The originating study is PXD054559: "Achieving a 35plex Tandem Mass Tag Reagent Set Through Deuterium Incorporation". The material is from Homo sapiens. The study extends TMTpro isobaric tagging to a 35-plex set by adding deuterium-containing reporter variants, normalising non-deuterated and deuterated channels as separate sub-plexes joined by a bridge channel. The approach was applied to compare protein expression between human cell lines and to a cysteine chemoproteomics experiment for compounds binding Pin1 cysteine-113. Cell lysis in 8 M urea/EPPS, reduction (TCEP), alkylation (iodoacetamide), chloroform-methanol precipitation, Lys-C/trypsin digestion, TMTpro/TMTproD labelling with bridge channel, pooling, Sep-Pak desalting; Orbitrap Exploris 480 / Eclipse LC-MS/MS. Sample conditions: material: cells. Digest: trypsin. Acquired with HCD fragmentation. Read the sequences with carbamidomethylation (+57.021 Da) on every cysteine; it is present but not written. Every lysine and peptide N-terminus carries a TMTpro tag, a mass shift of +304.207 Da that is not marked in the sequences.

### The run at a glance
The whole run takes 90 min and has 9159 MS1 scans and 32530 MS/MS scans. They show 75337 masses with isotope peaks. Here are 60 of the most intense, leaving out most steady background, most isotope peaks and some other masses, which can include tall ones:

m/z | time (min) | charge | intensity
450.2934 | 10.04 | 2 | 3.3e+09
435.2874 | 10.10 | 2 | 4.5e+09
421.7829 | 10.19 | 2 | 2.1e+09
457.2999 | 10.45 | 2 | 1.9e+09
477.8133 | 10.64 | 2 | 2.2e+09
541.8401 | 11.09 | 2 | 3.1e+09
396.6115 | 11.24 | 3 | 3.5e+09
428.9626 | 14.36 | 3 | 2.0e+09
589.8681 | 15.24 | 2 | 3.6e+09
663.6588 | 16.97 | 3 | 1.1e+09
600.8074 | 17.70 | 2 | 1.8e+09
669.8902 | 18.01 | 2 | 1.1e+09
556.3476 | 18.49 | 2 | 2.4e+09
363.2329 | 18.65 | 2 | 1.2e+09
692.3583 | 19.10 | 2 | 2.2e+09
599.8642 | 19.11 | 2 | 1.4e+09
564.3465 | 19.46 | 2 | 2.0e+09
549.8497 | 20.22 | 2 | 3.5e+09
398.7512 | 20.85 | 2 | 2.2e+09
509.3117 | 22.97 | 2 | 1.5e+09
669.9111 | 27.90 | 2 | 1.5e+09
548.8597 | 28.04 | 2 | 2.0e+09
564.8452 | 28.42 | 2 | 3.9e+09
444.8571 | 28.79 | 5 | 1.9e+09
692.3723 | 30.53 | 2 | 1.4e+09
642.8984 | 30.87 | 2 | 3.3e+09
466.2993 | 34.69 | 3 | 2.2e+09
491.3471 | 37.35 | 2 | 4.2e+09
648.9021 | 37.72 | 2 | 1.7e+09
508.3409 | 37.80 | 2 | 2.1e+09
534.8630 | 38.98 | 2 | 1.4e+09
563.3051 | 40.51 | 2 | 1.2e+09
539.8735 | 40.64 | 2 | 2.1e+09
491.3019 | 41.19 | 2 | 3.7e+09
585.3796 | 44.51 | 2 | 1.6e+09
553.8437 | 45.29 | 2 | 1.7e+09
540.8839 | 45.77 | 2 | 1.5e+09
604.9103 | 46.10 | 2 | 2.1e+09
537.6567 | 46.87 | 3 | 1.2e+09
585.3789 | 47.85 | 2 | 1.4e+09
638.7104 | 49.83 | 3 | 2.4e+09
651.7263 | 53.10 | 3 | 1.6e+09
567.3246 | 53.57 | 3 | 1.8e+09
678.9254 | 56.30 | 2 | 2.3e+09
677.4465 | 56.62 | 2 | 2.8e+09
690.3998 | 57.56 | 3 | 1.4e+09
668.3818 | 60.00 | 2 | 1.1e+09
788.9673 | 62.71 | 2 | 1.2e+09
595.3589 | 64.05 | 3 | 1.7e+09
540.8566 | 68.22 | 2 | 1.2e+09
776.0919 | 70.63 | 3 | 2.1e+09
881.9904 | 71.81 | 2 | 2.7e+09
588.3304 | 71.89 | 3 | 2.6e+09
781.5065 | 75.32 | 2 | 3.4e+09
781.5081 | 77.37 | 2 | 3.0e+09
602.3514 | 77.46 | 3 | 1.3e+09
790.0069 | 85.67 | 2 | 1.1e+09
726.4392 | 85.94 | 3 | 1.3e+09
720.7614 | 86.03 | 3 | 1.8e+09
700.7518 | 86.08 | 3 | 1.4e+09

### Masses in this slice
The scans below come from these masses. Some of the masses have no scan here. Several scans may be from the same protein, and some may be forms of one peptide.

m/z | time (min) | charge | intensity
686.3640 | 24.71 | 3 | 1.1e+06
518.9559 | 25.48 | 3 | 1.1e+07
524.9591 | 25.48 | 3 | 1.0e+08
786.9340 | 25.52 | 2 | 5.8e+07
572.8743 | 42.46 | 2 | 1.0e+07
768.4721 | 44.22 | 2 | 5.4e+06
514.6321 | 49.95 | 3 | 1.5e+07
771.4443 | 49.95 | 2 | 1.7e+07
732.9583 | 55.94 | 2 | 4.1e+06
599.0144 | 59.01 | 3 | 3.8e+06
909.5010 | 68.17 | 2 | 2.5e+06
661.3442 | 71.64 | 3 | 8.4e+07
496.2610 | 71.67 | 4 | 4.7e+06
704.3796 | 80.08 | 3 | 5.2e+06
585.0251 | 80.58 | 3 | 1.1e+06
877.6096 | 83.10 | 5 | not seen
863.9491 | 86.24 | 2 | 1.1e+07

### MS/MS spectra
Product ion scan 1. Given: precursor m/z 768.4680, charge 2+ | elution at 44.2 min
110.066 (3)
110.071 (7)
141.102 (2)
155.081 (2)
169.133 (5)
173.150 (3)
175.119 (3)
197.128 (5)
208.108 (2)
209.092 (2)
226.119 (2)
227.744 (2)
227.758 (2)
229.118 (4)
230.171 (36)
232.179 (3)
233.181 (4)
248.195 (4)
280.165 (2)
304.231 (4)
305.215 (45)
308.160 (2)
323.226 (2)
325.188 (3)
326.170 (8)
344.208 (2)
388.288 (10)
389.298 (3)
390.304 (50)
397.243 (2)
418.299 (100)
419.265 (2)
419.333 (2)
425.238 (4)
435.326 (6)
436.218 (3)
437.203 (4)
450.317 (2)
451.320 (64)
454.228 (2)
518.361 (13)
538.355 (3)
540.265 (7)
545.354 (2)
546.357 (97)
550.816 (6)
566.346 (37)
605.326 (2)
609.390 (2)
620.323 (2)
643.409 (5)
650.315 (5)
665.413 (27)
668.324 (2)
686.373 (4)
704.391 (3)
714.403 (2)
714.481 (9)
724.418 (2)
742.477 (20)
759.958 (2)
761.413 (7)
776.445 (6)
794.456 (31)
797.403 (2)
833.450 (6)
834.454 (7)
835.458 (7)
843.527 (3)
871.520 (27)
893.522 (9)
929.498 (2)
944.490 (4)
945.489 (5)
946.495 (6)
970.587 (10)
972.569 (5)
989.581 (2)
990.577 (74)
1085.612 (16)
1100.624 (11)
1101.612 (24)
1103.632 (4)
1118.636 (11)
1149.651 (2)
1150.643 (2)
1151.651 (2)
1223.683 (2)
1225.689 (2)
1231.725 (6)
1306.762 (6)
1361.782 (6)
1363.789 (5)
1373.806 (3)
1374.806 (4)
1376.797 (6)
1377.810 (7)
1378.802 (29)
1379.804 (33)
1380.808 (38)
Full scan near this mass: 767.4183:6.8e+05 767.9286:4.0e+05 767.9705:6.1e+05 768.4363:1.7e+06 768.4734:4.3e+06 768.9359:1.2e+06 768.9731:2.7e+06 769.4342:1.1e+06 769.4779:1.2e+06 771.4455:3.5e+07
Labelled peaks: y1 at 451.320 | y2 at 566.346 | y3 at 665.413 | y4 at 794.456 | y5 at 893.522 | y6 at 990.577 | y7 at 1118.636 | b1 at 418.299 | b2 at 546.357 | b3 at 643.409 | b4 at 742.477 | b5 at 871.520 | b6 at 970.587 | b7 at 1085.612 | y4-H2O at 776.445 | y6-H2O at 972.569 | y7-H2O at 1100.624 | y7-NH3 at 1101.612 | y7-H2O²⁺ at 550.816 | a1 at 390.304 | a2 at 518.361 | a4 at 714.481 | a5 at 843.527 | precursor-NH3²⁺ at 759.958 | int PV-CO at 169.133 | int PV at 197.128 | int QP at 226.119 | int VE at 229.118 | int PVE-H2O at 308.160 | int QPV at 325.188 | int PVE at 326.170 | int PVEV at 425.238 | int QPVE at 454.228 | int PVEVD at 540.265 | intact tag at 305.215
Proposed peptide: IQPVEVDK (0.99)
From: Glycine dehydrogenase (decarboxylating), mitochondrial (GLDC, P23378)

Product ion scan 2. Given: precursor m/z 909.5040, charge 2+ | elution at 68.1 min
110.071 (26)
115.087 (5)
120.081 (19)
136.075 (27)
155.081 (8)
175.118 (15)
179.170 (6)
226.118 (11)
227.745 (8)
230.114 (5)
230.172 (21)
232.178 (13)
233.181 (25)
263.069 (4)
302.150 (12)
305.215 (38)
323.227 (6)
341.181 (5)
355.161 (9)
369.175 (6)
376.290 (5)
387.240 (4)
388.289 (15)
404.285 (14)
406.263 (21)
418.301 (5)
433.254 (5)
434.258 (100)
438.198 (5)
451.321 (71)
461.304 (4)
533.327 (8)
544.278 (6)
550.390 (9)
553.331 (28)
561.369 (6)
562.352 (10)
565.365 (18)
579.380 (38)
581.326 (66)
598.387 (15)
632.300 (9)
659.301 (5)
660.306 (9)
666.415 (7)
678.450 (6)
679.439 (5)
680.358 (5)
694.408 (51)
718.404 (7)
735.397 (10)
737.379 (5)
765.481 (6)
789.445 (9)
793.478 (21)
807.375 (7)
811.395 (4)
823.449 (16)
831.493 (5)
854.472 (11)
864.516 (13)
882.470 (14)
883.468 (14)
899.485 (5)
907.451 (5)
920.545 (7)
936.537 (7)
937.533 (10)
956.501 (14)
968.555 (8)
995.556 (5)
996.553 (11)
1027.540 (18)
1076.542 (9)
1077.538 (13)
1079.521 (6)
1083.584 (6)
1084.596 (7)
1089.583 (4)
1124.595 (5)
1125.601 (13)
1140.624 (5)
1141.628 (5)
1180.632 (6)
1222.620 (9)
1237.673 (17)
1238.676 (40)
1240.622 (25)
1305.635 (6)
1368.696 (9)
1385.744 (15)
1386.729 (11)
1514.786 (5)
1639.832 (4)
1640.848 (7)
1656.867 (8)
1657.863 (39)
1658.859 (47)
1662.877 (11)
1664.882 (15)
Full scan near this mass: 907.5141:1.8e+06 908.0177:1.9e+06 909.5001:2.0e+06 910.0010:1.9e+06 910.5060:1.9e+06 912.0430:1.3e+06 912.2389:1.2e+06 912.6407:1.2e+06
Labelled peaks: y1 at 451.321 | y2 at 579.380 | y3 at 694.408 | y4 at 823.449 | y5 at 936.537 | y7 at 1140.624 | y8 at 1237.673 | b1 at 434.258 | b2 at 581.326 | b4 at 735.397 | b5 at 882.470 | b6 at 995.556 | b7 at 1124.595 | y2-H2O at 561.369 | y2-NH3 at 562.352 | a1 at 406.263 | a2 at 553.331 | a5 at 854.472 | int FPG at 302.150 | int PGFLE at 544.278 | int PGFLEN(deam) at 659.301 | immonium F at 120.081 | intact tag at 305.215 | b5 iso1 at 883.468 | y7 iso1 at 1141.628
Proposed peptide: EFPGFLEN(deam)QK (0.99)
From: Protein S100-A10 (S100A10, P60903)

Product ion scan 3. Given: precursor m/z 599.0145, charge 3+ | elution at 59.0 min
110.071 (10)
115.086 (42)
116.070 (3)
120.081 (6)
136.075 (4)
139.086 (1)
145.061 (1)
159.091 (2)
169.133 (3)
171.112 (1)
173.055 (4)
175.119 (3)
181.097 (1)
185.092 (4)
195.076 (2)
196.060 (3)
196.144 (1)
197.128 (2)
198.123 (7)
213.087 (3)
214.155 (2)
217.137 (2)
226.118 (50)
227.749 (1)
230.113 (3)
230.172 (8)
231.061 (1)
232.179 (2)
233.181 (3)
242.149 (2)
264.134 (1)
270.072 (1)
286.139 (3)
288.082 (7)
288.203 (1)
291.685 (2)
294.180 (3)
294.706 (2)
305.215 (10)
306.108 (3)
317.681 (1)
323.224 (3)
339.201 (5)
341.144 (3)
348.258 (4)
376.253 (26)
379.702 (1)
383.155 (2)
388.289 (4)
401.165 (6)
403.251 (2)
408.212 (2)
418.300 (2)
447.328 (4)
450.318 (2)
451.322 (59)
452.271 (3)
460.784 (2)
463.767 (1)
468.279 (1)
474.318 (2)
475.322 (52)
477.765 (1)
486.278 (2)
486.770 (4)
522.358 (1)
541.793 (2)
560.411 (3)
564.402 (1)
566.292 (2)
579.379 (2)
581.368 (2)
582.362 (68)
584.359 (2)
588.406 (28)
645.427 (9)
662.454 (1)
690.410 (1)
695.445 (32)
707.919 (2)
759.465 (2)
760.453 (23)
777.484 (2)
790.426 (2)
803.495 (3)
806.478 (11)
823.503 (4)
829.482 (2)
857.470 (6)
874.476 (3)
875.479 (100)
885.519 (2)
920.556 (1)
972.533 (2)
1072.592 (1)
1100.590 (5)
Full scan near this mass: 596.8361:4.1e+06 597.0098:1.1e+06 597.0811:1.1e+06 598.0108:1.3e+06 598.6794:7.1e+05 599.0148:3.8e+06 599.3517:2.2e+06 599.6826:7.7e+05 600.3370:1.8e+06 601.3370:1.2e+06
Labelled peaks: y1 at 451.322 | y2 at 582.362 | y2²⁺ at 291.685 | y3 at 695.445 | y4 at 823.503 | y5 at 920.556 | y5²⁺ at 460.784 | b1 at 376.253 | b2 at 475.322 | b3 at 588.406 | b4 at 645.427 | b5 at 760.453 | b6 at 875.479 | b7 at 972.533 | b8 at 1100.590 | y4-NH3 at 806.478 | y5-NH3²⁺ at 452.271 | b6-H2O at 857.470 | a1 at 348.258 | a2 at 447.328 | a3 at 560.411 | a8 at 1072.592 | int GD-CO at 145.061 | int LG at 171.112 | int GD at 173.055 | int DP-CO at 185.092 | int PQ-CO at 198.123 | int DP at 213.087 | int QL-CO at 214.155 | int PQ at 226.118 | int DD at 231.061 | int QL at 242.149 | int LGD at 286.139 | int GDD at 288.082 | int PQL at 339.201 | int DPQ at 341.144 | int LGDD at 401.165 | intact tag at 305.215
Proposed peptide: AVLGDDPQLMK (0.99)
From: TAF6-like RNA polymerase II p300/CBP-associated factor-associated factor 65 kDa subunit 6L (TAF6L, Q9Y6J9)

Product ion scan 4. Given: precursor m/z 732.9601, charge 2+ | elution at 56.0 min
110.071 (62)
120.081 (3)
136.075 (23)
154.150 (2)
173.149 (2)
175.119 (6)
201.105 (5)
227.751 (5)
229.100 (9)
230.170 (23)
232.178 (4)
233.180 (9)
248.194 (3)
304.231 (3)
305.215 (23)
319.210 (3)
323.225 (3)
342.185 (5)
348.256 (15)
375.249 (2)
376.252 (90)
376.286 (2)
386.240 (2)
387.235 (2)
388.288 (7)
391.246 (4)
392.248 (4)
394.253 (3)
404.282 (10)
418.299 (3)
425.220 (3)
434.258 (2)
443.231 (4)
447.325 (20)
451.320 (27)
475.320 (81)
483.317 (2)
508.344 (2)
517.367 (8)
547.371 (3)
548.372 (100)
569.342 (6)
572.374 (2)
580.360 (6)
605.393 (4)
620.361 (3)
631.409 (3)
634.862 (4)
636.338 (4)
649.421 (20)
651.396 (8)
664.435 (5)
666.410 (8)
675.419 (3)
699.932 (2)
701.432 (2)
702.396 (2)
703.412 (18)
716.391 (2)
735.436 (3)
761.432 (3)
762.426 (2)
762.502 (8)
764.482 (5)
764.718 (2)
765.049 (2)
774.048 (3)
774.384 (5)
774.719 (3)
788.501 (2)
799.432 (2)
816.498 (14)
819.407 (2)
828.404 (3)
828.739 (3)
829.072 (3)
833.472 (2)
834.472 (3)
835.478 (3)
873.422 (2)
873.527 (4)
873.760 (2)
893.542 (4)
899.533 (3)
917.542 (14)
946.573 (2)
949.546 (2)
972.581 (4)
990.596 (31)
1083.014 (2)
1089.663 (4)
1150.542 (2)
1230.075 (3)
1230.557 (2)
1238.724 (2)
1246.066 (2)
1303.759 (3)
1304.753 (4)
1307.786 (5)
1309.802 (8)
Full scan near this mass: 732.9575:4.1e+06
Labelled peaks: y1 at 451.320 | y2 at 548.372 | y3 at 649.421 | y4 at 762.502 | y5 at 893.542 | y6 at 990.596 | y7 at 1089.663 | b1 at 376.252 | b2 at 475.320 | b3 at 572.374 | b4 at 703.412 | b5 at 816.498 | b6 at 917.542 | y3-H2O at 631.409 | y6-H2O at 972.581 | b6-H2O at 899.533 | a1 at 348.256 | a2 at 447.325 | a4 at 675.419 | a5 at 788.501 | int PM-CO at 201.105 | int PM at 229.100 | int PML at 342.185 | int PMLT at 443.231 | intact tag at 305.215
Proposed peptide: AVPMLTPK (0.99)
From: LIM and calponin homology domains-containing protein 1 (LIMCH1, Q9UPQ0)

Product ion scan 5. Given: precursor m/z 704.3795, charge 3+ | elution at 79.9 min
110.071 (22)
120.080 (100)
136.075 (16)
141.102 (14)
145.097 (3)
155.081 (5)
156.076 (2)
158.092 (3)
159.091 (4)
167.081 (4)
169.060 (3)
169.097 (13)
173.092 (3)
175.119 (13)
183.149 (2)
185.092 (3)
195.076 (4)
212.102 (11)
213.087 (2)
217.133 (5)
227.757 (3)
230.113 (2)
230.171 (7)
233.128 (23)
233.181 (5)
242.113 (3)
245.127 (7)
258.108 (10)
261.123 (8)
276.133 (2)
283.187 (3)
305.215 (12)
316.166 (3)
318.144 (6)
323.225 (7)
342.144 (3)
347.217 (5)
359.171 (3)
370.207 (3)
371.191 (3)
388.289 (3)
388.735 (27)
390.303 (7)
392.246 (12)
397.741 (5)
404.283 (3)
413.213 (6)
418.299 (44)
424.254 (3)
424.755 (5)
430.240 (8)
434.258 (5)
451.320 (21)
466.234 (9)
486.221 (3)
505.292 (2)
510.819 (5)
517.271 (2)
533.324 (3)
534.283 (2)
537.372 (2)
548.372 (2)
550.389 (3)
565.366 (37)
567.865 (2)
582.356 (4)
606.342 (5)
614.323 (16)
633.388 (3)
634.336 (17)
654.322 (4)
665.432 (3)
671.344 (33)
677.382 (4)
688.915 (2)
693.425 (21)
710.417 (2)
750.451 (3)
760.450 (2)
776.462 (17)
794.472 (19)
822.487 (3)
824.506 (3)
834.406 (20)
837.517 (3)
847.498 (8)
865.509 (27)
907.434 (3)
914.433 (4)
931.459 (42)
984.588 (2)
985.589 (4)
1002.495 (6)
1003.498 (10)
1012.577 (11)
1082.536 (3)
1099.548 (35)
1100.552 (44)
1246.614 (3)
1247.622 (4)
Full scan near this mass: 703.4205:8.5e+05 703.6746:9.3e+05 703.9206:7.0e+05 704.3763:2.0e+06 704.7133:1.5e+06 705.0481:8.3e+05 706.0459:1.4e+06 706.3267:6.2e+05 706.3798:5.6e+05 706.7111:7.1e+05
Labelled peaks: y1 at 175.119 | y4 at 430.240 | y5 at 517.271 | y6 at 614.323 | y7 at 671.344 | y8 at 834.406 | y9 at 931.459 | y9²⁺ at 466.234 | y10 at 1002.495 | y11 at 1099.548 | y12 at 1246.614 | b1 at 418.299 | b2 at 565.366 | b3 at 693.425 | b4 at 794.472 | b5 at 865.509 | b6 at 1012.577 | y1-NH3 at 158.092 | y2-NH3 at 245.127 | y4-NH3 at 413.213 | y7-NH3 at 654.322 | y9-NH3 at 914.433 | y11-NH3 at 1082.536 | b4-H2O at 776.462 | b5-H2O at 847.498 | a1 at 390.303 | a2 at 537.372 | a3 at 665.432 | a5 at 837.517 | int PA-CO at 141.102 | int TA-CO at 145.097 | int GP at 155.081 | int PS-H2O at 167.081 | int PA at 169.097 | int TA at 173.092 | int PS at 185.092 | int QT-H2O at 212.102 | int QT at 230.113 | int PY-CO at 233.128 | int GPS at 242.113 | int PY at 261.123 | int FQ at 276.133 | int AFP at 316.166 | int PYG at 318.144 | immonium F at 120.080 | immonium Y at 136.075 | intact tag at 305.215 | y11 iso1 at 1100.552
Proposed peptide: LFQTAFPAPYGPSPASR (0.99)
From: TAF6-like RNA polymerase II p300/CBP-associated factor-associated factor 65 kDa subunit 6L (TAF6L, Q9Y6J9)

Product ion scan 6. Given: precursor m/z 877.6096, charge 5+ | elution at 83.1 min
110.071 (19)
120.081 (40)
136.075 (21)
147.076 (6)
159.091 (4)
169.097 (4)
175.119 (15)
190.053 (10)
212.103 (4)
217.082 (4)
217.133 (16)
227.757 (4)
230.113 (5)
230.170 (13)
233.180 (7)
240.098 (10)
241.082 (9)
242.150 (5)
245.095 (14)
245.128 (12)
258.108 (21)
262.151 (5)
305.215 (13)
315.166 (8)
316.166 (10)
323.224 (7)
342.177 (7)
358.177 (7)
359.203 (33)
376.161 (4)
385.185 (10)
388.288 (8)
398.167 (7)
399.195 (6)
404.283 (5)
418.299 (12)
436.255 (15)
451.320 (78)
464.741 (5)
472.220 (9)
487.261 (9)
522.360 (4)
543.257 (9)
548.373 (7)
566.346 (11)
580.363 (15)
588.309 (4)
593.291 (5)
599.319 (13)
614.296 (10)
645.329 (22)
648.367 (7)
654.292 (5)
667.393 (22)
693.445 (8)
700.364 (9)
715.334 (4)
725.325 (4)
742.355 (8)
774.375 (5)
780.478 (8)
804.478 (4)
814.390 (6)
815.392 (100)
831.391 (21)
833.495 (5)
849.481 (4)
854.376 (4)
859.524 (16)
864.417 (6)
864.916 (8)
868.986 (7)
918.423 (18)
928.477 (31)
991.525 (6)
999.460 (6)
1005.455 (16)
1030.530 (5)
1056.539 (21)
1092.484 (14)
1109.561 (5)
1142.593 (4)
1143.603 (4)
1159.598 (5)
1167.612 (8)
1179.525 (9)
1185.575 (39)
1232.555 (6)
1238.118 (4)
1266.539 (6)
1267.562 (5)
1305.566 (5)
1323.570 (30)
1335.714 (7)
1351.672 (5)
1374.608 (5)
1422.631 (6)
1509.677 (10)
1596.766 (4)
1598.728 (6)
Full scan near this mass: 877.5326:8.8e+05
Labelled peaks: y1 at 175.119 | y2 at 262.151 | y3 at 359.203 | y4 at 487.261 | y5 at 588.309 | y6 at 645.329 | y7 at 774.375 | y8 at 831.391 | y9 at 918.423 | y10 at 1005.455 | y11 at 1092.484 | y12 at 1179.525 | y13 at 1266.539 | y14 at 1323.570 | y15 at 1422.631 | y16 at 1509.677 | b1 at 436.255 | b2 at 599.319 | b3 at 700.364 | b4 at 815.392 | b5 at 928.477 | b6 at 1056.539 | b7 at 1185.575 | y2-NH3 at 245.128 | y3-NH3 at 342.177 | y14-H2O at 1305.566 | int NP at 212.103 | int TD at 217.082 | int TQ at 230.113 | int QE-H2O at 240.098 | int IQ at 242.150 | int PM(ox) at 245.095 | int QE at 258.108 | int ASVG at 315.166 | int PFA at 316.166 | int PM(ox)L at 358.177 | int FGGN at 376.161 | int NAAQ at 385.185 | int PM(ox)LN at 472.220 | int PM(ox)LNA at 543.257 | int PM(ox)LNAA at 614.296 | immonium F at 120.081 | immonium Y at 136.075 | intact tag at 305.215
Proposed peptide: MYTDIQEPM(ox)LNAAQEQFGGNPFASVGSSSSSGEGTQPSR via the M+1 peak (0.90)
From: Ubiquilin-2 (UBQLN2, Q9UHD9)

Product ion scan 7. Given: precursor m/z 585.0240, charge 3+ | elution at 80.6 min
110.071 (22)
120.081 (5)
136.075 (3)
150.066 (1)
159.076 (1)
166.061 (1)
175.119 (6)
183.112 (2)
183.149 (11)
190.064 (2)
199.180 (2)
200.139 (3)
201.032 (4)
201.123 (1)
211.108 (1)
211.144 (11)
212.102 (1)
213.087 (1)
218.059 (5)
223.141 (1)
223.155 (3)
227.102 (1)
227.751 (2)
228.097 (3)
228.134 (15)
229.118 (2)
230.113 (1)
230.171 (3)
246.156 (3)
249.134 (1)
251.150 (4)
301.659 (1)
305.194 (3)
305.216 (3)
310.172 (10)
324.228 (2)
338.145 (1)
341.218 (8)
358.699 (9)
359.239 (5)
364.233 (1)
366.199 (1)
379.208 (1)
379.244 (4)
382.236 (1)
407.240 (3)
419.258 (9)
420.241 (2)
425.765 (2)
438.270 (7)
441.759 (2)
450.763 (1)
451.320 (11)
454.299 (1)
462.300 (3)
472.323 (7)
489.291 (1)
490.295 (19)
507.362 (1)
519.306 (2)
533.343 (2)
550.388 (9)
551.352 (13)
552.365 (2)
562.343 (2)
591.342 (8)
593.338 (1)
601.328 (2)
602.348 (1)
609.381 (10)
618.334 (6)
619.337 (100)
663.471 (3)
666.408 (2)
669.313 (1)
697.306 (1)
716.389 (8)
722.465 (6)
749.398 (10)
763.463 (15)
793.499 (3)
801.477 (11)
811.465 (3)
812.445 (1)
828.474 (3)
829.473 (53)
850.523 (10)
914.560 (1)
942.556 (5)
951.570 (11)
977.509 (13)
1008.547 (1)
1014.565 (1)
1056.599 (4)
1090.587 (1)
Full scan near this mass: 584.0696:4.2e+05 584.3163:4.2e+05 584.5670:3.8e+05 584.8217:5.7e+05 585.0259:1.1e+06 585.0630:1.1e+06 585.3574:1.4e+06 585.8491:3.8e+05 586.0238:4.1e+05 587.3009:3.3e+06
Labelled peaks: y1 at 451.320 | y2 at 550.388 | y3 at 663.471 | b1 at 420.241 | b2 at 519.306 | b4 at 749.398 | b6 at 977.509 | b7 at 1090.587 | b3-H2O at 602.348 | intact tag at 305.216
Proposed peptide: DVTEIDILVK (0.90)
From: Glycoprotein integral membrane protein 1 (GINM1, Q9NU53)

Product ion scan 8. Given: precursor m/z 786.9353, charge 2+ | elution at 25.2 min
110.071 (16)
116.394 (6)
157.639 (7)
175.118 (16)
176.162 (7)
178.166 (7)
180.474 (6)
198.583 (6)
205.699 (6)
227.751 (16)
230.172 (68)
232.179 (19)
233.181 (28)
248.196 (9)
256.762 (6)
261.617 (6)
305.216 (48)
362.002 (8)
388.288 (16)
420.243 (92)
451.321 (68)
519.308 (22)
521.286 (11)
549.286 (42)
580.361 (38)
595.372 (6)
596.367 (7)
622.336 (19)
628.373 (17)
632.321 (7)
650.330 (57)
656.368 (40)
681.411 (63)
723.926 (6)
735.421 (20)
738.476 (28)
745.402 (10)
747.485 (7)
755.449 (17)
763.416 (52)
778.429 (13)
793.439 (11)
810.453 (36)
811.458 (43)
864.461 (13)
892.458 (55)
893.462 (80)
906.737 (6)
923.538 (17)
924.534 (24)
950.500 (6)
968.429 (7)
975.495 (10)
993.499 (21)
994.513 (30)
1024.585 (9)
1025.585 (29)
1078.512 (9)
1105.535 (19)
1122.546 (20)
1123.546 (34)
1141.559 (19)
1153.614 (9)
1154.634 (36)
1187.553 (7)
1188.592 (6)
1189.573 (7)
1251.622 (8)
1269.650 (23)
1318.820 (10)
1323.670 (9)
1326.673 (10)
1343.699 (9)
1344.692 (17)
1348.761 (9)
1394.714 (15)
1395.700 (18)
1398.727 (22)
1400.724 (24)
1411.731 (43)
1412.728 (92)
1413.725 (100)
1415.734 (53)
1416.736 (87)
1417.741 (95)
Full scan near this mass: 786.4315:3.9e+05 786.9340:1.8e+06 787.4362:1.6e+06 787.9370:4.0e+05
Labelled peaks: y1 at 451.321 | y2 at 580.361 | y3 at 681.411 | y4 at 810.453 | y5 at 923.538 | y6 at 1024.585 | y7 at 1153.614 | b1 at 420.243 | b2 at 549.286 | b3 at 650.330 | b4 at 763.416 | b5 at 892.458 | b6 at 993.499 | b7 at 1122.546 | y4-NH3 at 793.439 | b3-H2O at 632.321 | b4-H2O at 745.402 | b6-H2O at 975.495 | a2 at 521.286 | a3 at 622.336 | a4 at 735.421 | a5 at 864.461 | precursor-NH3²⁺ at 778.429 | intact tag at 305.216
Proposed peptide: DETLETEK (0.99)
From: Alpha-centractin (ACTR1A, P61163)

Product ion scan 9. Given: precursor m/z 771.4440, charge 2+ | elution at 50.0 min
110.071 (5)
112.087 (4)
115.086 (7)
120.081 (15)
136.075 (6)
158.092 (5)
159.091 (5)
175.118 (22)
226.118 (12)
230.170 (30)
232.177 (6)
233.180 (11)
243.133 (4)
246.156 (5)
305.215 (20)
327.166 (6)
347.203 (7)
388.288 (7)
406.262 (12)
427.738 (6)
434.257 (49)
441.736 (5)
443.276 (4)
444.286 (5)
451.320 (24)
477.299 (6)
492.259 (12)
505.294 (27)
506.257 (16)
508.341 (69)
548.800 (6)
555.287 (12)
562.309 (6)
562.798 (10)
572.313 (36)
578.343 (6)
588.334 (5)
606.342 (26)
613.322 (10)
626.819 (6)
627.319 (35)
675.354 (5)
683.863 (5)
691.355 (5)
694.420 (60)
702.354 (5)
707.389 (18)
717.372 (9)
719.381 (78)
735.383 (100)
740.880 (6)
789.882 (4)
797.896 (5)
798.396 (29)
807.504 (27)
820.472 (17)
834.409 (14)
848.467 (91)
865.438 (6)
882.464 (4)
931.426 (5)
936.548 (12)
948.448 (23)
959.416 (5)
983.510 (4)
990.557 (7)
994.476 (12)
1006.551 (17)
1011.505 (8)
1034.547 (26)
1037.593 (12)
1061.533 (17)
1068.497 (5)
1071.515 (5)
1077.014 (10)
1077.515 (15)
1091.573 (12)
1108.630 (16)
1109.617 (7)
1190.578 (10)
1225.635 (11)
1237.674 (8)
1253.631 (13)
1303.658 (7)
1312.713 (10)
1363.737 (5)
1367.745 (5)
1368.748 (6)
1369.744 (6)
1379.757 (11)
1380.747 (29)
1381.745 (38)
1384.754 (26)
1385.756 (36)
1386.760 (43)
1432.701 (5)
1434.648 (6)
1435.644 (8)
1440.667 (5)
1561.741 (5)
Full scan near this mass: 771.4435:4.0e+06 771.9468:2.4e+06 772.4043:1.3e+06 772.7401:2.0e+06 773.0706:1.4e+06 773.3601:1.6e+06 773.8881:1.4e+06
Labelled peaks: y1 at 451.320 | y2 at 508.341 | y3 at 694.420 | y4 at 807.504 | y5 at 936.548 | y6 at 1037.593 | y7 at 1108.630 | b1 at 434.257 | b2 at 505.294 | b3 at 606.342 | b4 at 735.383 | b5 at 848.467 | b6 at 1034.547 | b7 at 1091.573 | b3-H2O at 588.334 | b4-H2O at 717.372 | a1 at 406.262 | a2 at 477.299 | a3 at 578.343 | a4 at 707.389 | a5 at 820.472 | a6 at 1006.551 | immonium W at 159.091 | intact tag at 305.215
Proposed peptide: EATELWGK (0.99)
From: Retinoid-inducible serine carboxypeptidase (SCPEP1, Q9HB40)
Probably mixed in: RYEEELEINDFPQTAR [z=3] - y1 at 175.118 | y2 at 246.156 | y3 at 347.203 | y5 at 572.313 | y6 at 719.381 | y7 at 834.409 | b4 at 882.464 | y8 at 948.448 | b5 at 1011.505 | y9 at 1061.533 | y10 at 1190.578 | b7 at 1253.631 | y11 at 1303.658 | y12 at 1432.701 | y13 at 1561.741

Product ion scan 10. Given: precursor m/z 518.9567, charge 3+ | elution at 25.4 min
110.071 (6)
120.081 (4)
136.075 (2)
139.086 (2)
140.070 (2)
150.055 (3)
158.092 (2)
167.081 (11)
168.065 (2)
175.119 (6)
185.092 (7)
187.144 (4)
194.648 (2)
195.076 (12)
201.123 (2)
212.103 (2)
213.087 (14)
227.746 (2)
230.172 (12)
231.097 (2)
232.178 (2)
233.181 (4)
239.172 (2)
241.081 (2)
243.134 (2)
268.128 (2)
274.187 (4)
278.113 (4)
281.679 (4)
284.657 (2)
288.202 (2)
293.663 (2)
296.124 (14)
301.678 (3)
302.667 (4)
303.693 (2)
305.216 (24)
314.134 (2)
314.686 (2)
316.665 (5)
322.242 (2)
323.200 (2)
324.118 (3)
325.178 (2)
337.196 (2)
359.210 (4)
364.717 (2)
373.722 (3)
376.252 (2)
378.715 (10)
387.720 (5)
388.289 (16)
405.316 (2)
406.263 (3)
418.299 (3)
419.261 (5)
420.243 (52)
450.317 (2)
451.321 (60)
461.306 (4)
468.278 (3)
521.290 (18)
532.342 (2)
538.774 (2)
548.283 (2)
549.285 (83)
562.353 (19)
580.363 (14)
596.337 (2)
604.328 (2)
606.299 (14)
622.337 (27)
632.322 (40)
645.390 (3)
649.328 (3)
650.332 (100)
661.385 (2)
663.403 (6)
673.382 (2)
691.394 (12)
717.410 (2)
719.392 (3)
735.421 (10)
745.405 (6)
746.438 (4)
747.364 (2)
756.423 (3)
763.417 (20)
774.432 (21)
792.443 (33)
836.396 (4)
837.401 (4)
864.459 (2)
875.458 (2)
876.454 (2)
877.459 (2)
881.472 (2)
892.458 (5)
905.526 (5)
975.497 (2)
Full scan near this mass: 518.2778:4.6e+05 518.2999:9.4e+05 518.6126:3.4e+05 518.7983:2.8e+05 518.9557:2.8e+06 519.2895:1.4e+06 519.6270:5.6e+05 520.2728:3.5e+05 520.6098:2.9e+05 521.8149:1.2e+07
Compared with scan 8, this peptide measures about 18.01 Da lighter. The peaks in common include scan 8's b1, b2, b3, b4, b5, y1 and y2. Moved by the same mass: that scan's b6 to 975.497, y3 to 663.403, y4 to 792.443, y5 to 905.526.
Labelled peaks: y1 at 451.321 | y2 at 580.363 | y3 at 663.403 | y4 at 792.443 | y5 at 905.526 | b1 at 420.243 | b2 at 549.285 | b3 at 650.332 | b4 at 763.417 | b5 at 892.458 | b6 at 975.497 | y2-H2O at 562.353 | y2-H2O²⁺ at 281.679 | y3-H2O at 645.390 | y3-H2O²⁺ at 323.200 | y4-H2O at 774.432 | y4-H2O²⁺ at 387.720 | b3-H2O at 632.322 | b4-H2O at 745.405 | a2 at 521.290 | a3 at 622.337 | a4 at 735.421 | a5 at 864.459 | int ET(-h2o)-CO at 185.092 | int ET(-h2o)-H2O at 195.076 | int ET(-h2o) at 213.087 | int ET at 231.097 | int LE at 243.134 | intact tag at 305.216
Proposed peptide: DETLET(-h2o)EK (0.85)
From: Alpha-centractin (ACTR1A, P61163)

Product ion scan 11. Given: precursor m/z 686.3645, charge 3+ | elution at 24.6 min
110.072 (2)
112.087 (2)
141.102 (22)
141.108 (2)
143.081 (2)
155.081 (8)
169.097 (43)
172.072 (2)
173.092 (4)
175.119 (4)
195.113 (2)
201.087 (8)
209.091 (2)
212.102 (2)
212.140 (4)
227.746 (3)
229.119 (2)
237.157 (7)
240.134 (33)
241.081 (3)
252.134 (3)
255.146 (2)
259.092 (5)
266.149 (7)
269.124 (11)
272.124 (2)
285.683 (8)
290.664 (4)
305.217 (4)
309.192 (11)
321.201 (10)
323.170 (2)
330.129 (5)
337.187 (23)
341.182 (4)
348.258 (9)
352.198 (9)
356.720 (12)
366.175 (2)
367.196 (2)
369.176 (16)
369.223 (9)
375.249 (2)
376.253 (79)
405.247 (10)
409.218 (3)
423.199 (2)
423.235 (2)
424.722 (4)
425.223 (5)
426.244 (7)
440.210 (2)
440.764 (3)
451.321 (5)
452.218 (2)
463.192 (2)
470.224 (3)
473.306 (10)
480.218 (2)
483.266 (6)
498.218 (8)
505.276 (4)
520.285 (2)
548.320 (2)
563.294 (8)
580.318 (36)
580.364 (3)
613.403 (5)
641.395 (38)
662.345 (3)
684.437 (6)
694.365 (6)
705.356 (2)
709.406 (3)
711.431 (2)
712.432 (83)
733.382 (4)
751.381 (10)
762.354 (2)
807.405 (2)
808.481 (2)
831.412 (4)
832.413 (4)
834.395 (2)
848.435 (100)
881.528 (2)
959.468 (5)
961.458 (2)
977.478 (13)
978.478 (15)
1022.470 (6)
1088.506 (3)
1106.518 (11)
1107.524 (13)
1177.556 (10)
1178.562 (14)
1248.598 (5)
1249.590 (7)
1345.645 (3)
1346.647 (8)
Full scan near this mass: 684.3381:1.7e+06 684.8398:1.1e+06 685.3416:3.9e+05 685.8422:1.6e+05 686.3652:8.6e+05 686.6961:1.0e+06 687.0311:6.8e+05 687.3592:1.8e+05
Labelled peaks: y1 at 175.119 | y3 at 369.223 | y4 at 426.244 | y5 at 483.266 | y6 at 580.318 | y6²⁺ at 290.664 | y7 at 694.365 | y8 at 751.381 | y9 at 848.435 | y9²⁺ at 424.722 | y10 at 977.478 | y11 at 1106.518 | y12 at 1177.556 | y13 at 1248.598 | y14 at 1345.645 | b1 at 376.253 | b2 at 473.306 | b4 at 641.395 | b5 at 712.432 | y2-NH3 at 255.146 | y3-NH3 at 352.198 | y4-NH3 at 409.218 | y6-NH3 at 563.294 | y9-NH3 at 831.412 | y10-H2O at 959.468 | y11-H2O at 1088.506 | y18-H2O²⁺ at 832.413 | a1 at 348.258 | a4 at 613.403 | a5 at 684.437 | int PA-CO at 141.102 | int AA at 143.081 | int PG at 155.081 | int PA at 169.097 | int GN at 172.072 | int AE-CO at 173.092 | int PP at 195.113 | int AE at 201.087 | int NP at 212.102 | int PAA at 240.134 | int EE-H2O at 241.081 | int GPP at 252.134 | int EE at 259.092 | int PPA at 266.149 | int PGN at 269.124 | int AAE at 272.124 | int AEE at 330.129 | int PPAA at 337.187 | int PGNP at 366.175 | int PAAE at 369.176 | int PGNPG at 423.199 | int PGNPGG at 480.218 | int PAAEE at 498.218 | int PPAAPA at 505.276 | immonium R-NH3 at 112.087 | intact tag at 305.217 | y10 iso1 at 978.478 | y11 iso1 at 1107.524 | y12 iso1 at 1178.562
Proposed peptide: APPAAPAAEEPGNPGGPPR (0.99)
From: Isoform 2 of NHS-like protein 3 (NHSL3, Q9P206-2)

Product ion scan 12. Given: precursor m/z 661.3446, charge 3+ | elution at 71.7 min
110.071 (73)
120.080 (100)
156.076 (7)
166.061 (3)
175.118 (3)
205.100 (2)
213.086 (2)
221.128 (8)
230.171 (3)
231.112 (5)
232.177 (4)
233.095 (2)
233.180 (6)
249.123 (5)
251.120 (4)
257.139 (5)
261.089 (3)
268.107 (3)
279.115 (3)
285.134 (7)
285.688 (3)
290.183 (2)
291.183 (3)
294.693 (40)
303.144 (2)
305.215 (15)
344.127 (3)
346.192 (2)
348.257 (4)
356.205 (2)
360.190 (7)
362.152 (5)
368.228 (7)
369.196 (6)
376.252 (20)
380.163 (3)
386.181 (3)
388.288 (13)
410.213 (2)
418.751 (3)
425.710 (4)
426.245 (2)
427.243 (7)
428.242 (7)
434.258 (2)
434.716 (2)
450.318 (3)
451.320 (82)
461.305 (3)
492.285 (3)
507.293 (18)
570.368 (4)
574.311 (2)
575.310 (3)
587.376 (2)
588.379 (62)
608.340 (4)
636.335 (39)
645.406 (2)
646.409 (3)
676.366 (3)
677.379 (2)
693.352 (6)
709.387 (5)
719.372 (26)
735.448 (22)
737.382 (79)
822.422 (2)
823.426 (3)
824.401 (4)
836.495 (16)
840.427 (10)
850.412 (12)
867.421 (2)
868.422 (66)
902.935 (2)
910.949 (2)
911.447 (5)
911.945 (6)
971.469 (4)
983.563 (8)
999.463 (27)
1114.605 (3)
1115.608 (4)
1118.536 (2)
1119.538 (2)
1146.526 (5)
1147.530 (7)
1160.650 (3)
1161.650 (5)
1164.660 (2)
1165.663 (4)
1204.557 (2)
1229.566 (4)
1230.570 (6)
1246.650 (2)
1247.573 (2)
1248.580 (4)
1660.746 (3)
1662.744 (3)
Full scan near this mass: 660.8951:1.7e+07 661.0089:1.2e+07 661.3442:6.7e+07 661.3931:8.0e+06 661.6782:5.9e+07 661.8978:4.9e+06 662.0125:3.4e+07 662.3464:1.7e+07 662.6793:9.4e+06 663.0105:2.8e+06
Labelled peaks: y1 at 451.320 | y2 at 588.379 | y2²⁺ at 294.693 | y3 at 735.448 | y3²⁺ at 368.228 | y4 at 836.495 | y4²⁺ at 418.751 | y5 at 983.563 | y5²⁺ at 492.285 | y6 at 1114.605 | b1 at 376.252 | b2 at 507.293 | b3 at 636.335 | b4 at 737.382 | b5 at 868.422 | b6 at 999.463 | b7 at 1146.526 | b8 at 1247.573 | y2-H2O at 570.368 | b4-H2O at 719.372 | b5-H2O at 850.412 | b8-H2O at 1229.566 | a1 at 348.257 | a3 at 608.340 | a4 at 709.387 | a5 at 840.427 | a6 at 971.469 | a7 at 1118.536 | int TM-CO at 205.100 | int FT-CO at 221.128 | int FT-H2O at 231.112 | int TM at 233.095 | int FT at 249.123 | int MF-CO at 251.120 | int FH-CO at 257.139 | int ME at 261.089 | int MF at 279.115 | int FH at 285.134 | int MFT-H2O at 362.152 | int MFT at 380.163 | int TFH at 386.181 | immonium H at 110.071 | immonium F at 120.080 | intact tag at 305.215 | y6 iso1 at 1115.608 | a7 iso1 at 1119.538
Proposed peptide: AMETMMFTFHK (0.99)
From: Protein S100-A10 (S100A10, P60903)

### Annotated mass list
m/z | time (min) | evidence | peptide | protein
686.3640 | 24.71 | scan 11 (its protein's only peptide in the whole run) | APPAAPAAEEPGNPGGPPR | NHSL3 (rests on one peptide)
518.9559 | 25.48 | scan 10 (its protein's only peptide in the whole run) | DETLET(-h2o)EK | ACTR1A (rests on one peptide)
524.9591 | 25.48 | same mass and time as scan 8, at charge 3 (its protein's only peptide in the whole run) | DETLETEK | ACTR1A (rests on one peptide)
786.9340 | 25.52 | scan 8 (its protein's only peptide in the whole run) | DETLETEK | ACTR1A (rests on one peptide)
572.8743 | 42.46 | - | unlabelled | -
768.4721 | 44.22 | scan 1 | IQPVEVDK | GLDC
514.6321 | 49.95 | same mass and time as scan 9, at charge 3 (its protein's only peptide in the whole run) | EATELWGK | SCPEP1 (rests on one peptide)
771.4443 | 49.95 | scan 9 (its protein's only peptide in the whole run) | EATELWGK | SCPEP1 (rests on one peptide)
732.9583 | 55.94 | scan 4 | AVPMLTPK | LIMCH1
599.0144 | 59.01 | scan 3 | AVLGDDPQLMK | TAF6L
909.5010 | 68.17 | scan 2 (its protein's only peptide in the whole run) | EFPGFLEN(deam)QK | S100A10 (rests on one peptide)
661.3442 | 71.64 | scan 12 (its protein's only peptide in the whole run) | AMETMMFTFHK | S100A10 (rests on one peptide)
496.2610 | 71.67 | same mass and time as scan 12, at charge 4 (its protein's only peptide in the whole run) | AMETMMFTFHK | S100A10 (rests on one peptide)
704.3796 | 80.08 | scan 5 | LFQTAFPAPYGPSPASR | TAF6L
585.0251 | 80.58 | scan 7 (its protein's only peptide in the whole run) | DVTEIDILVK | GINM1 (rests on one peptide)
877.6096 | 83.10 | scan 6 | MYTDIQEPM(ox)LNAAQEQFGGNPFASVGSSSSSGEGTQPSR via the M+1 peak | UBQLN2
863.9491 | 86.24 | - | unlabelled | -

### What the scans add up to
- Scans 2 and 12: 2 peptides of Protein S100-A10 (S100A10, P60903). These scans cover residues 8-18 and 38-47 of its 97 residues.
- Scans 3 and 5: 2 peptides of TAF6-like RNA polymerase II p300/CBP-associated factor-associated factor 65 kDa subunit 6L (TAF6L, Q9Y6J9). These scans cover residues 167-177 and 577-593 of its 622 residues.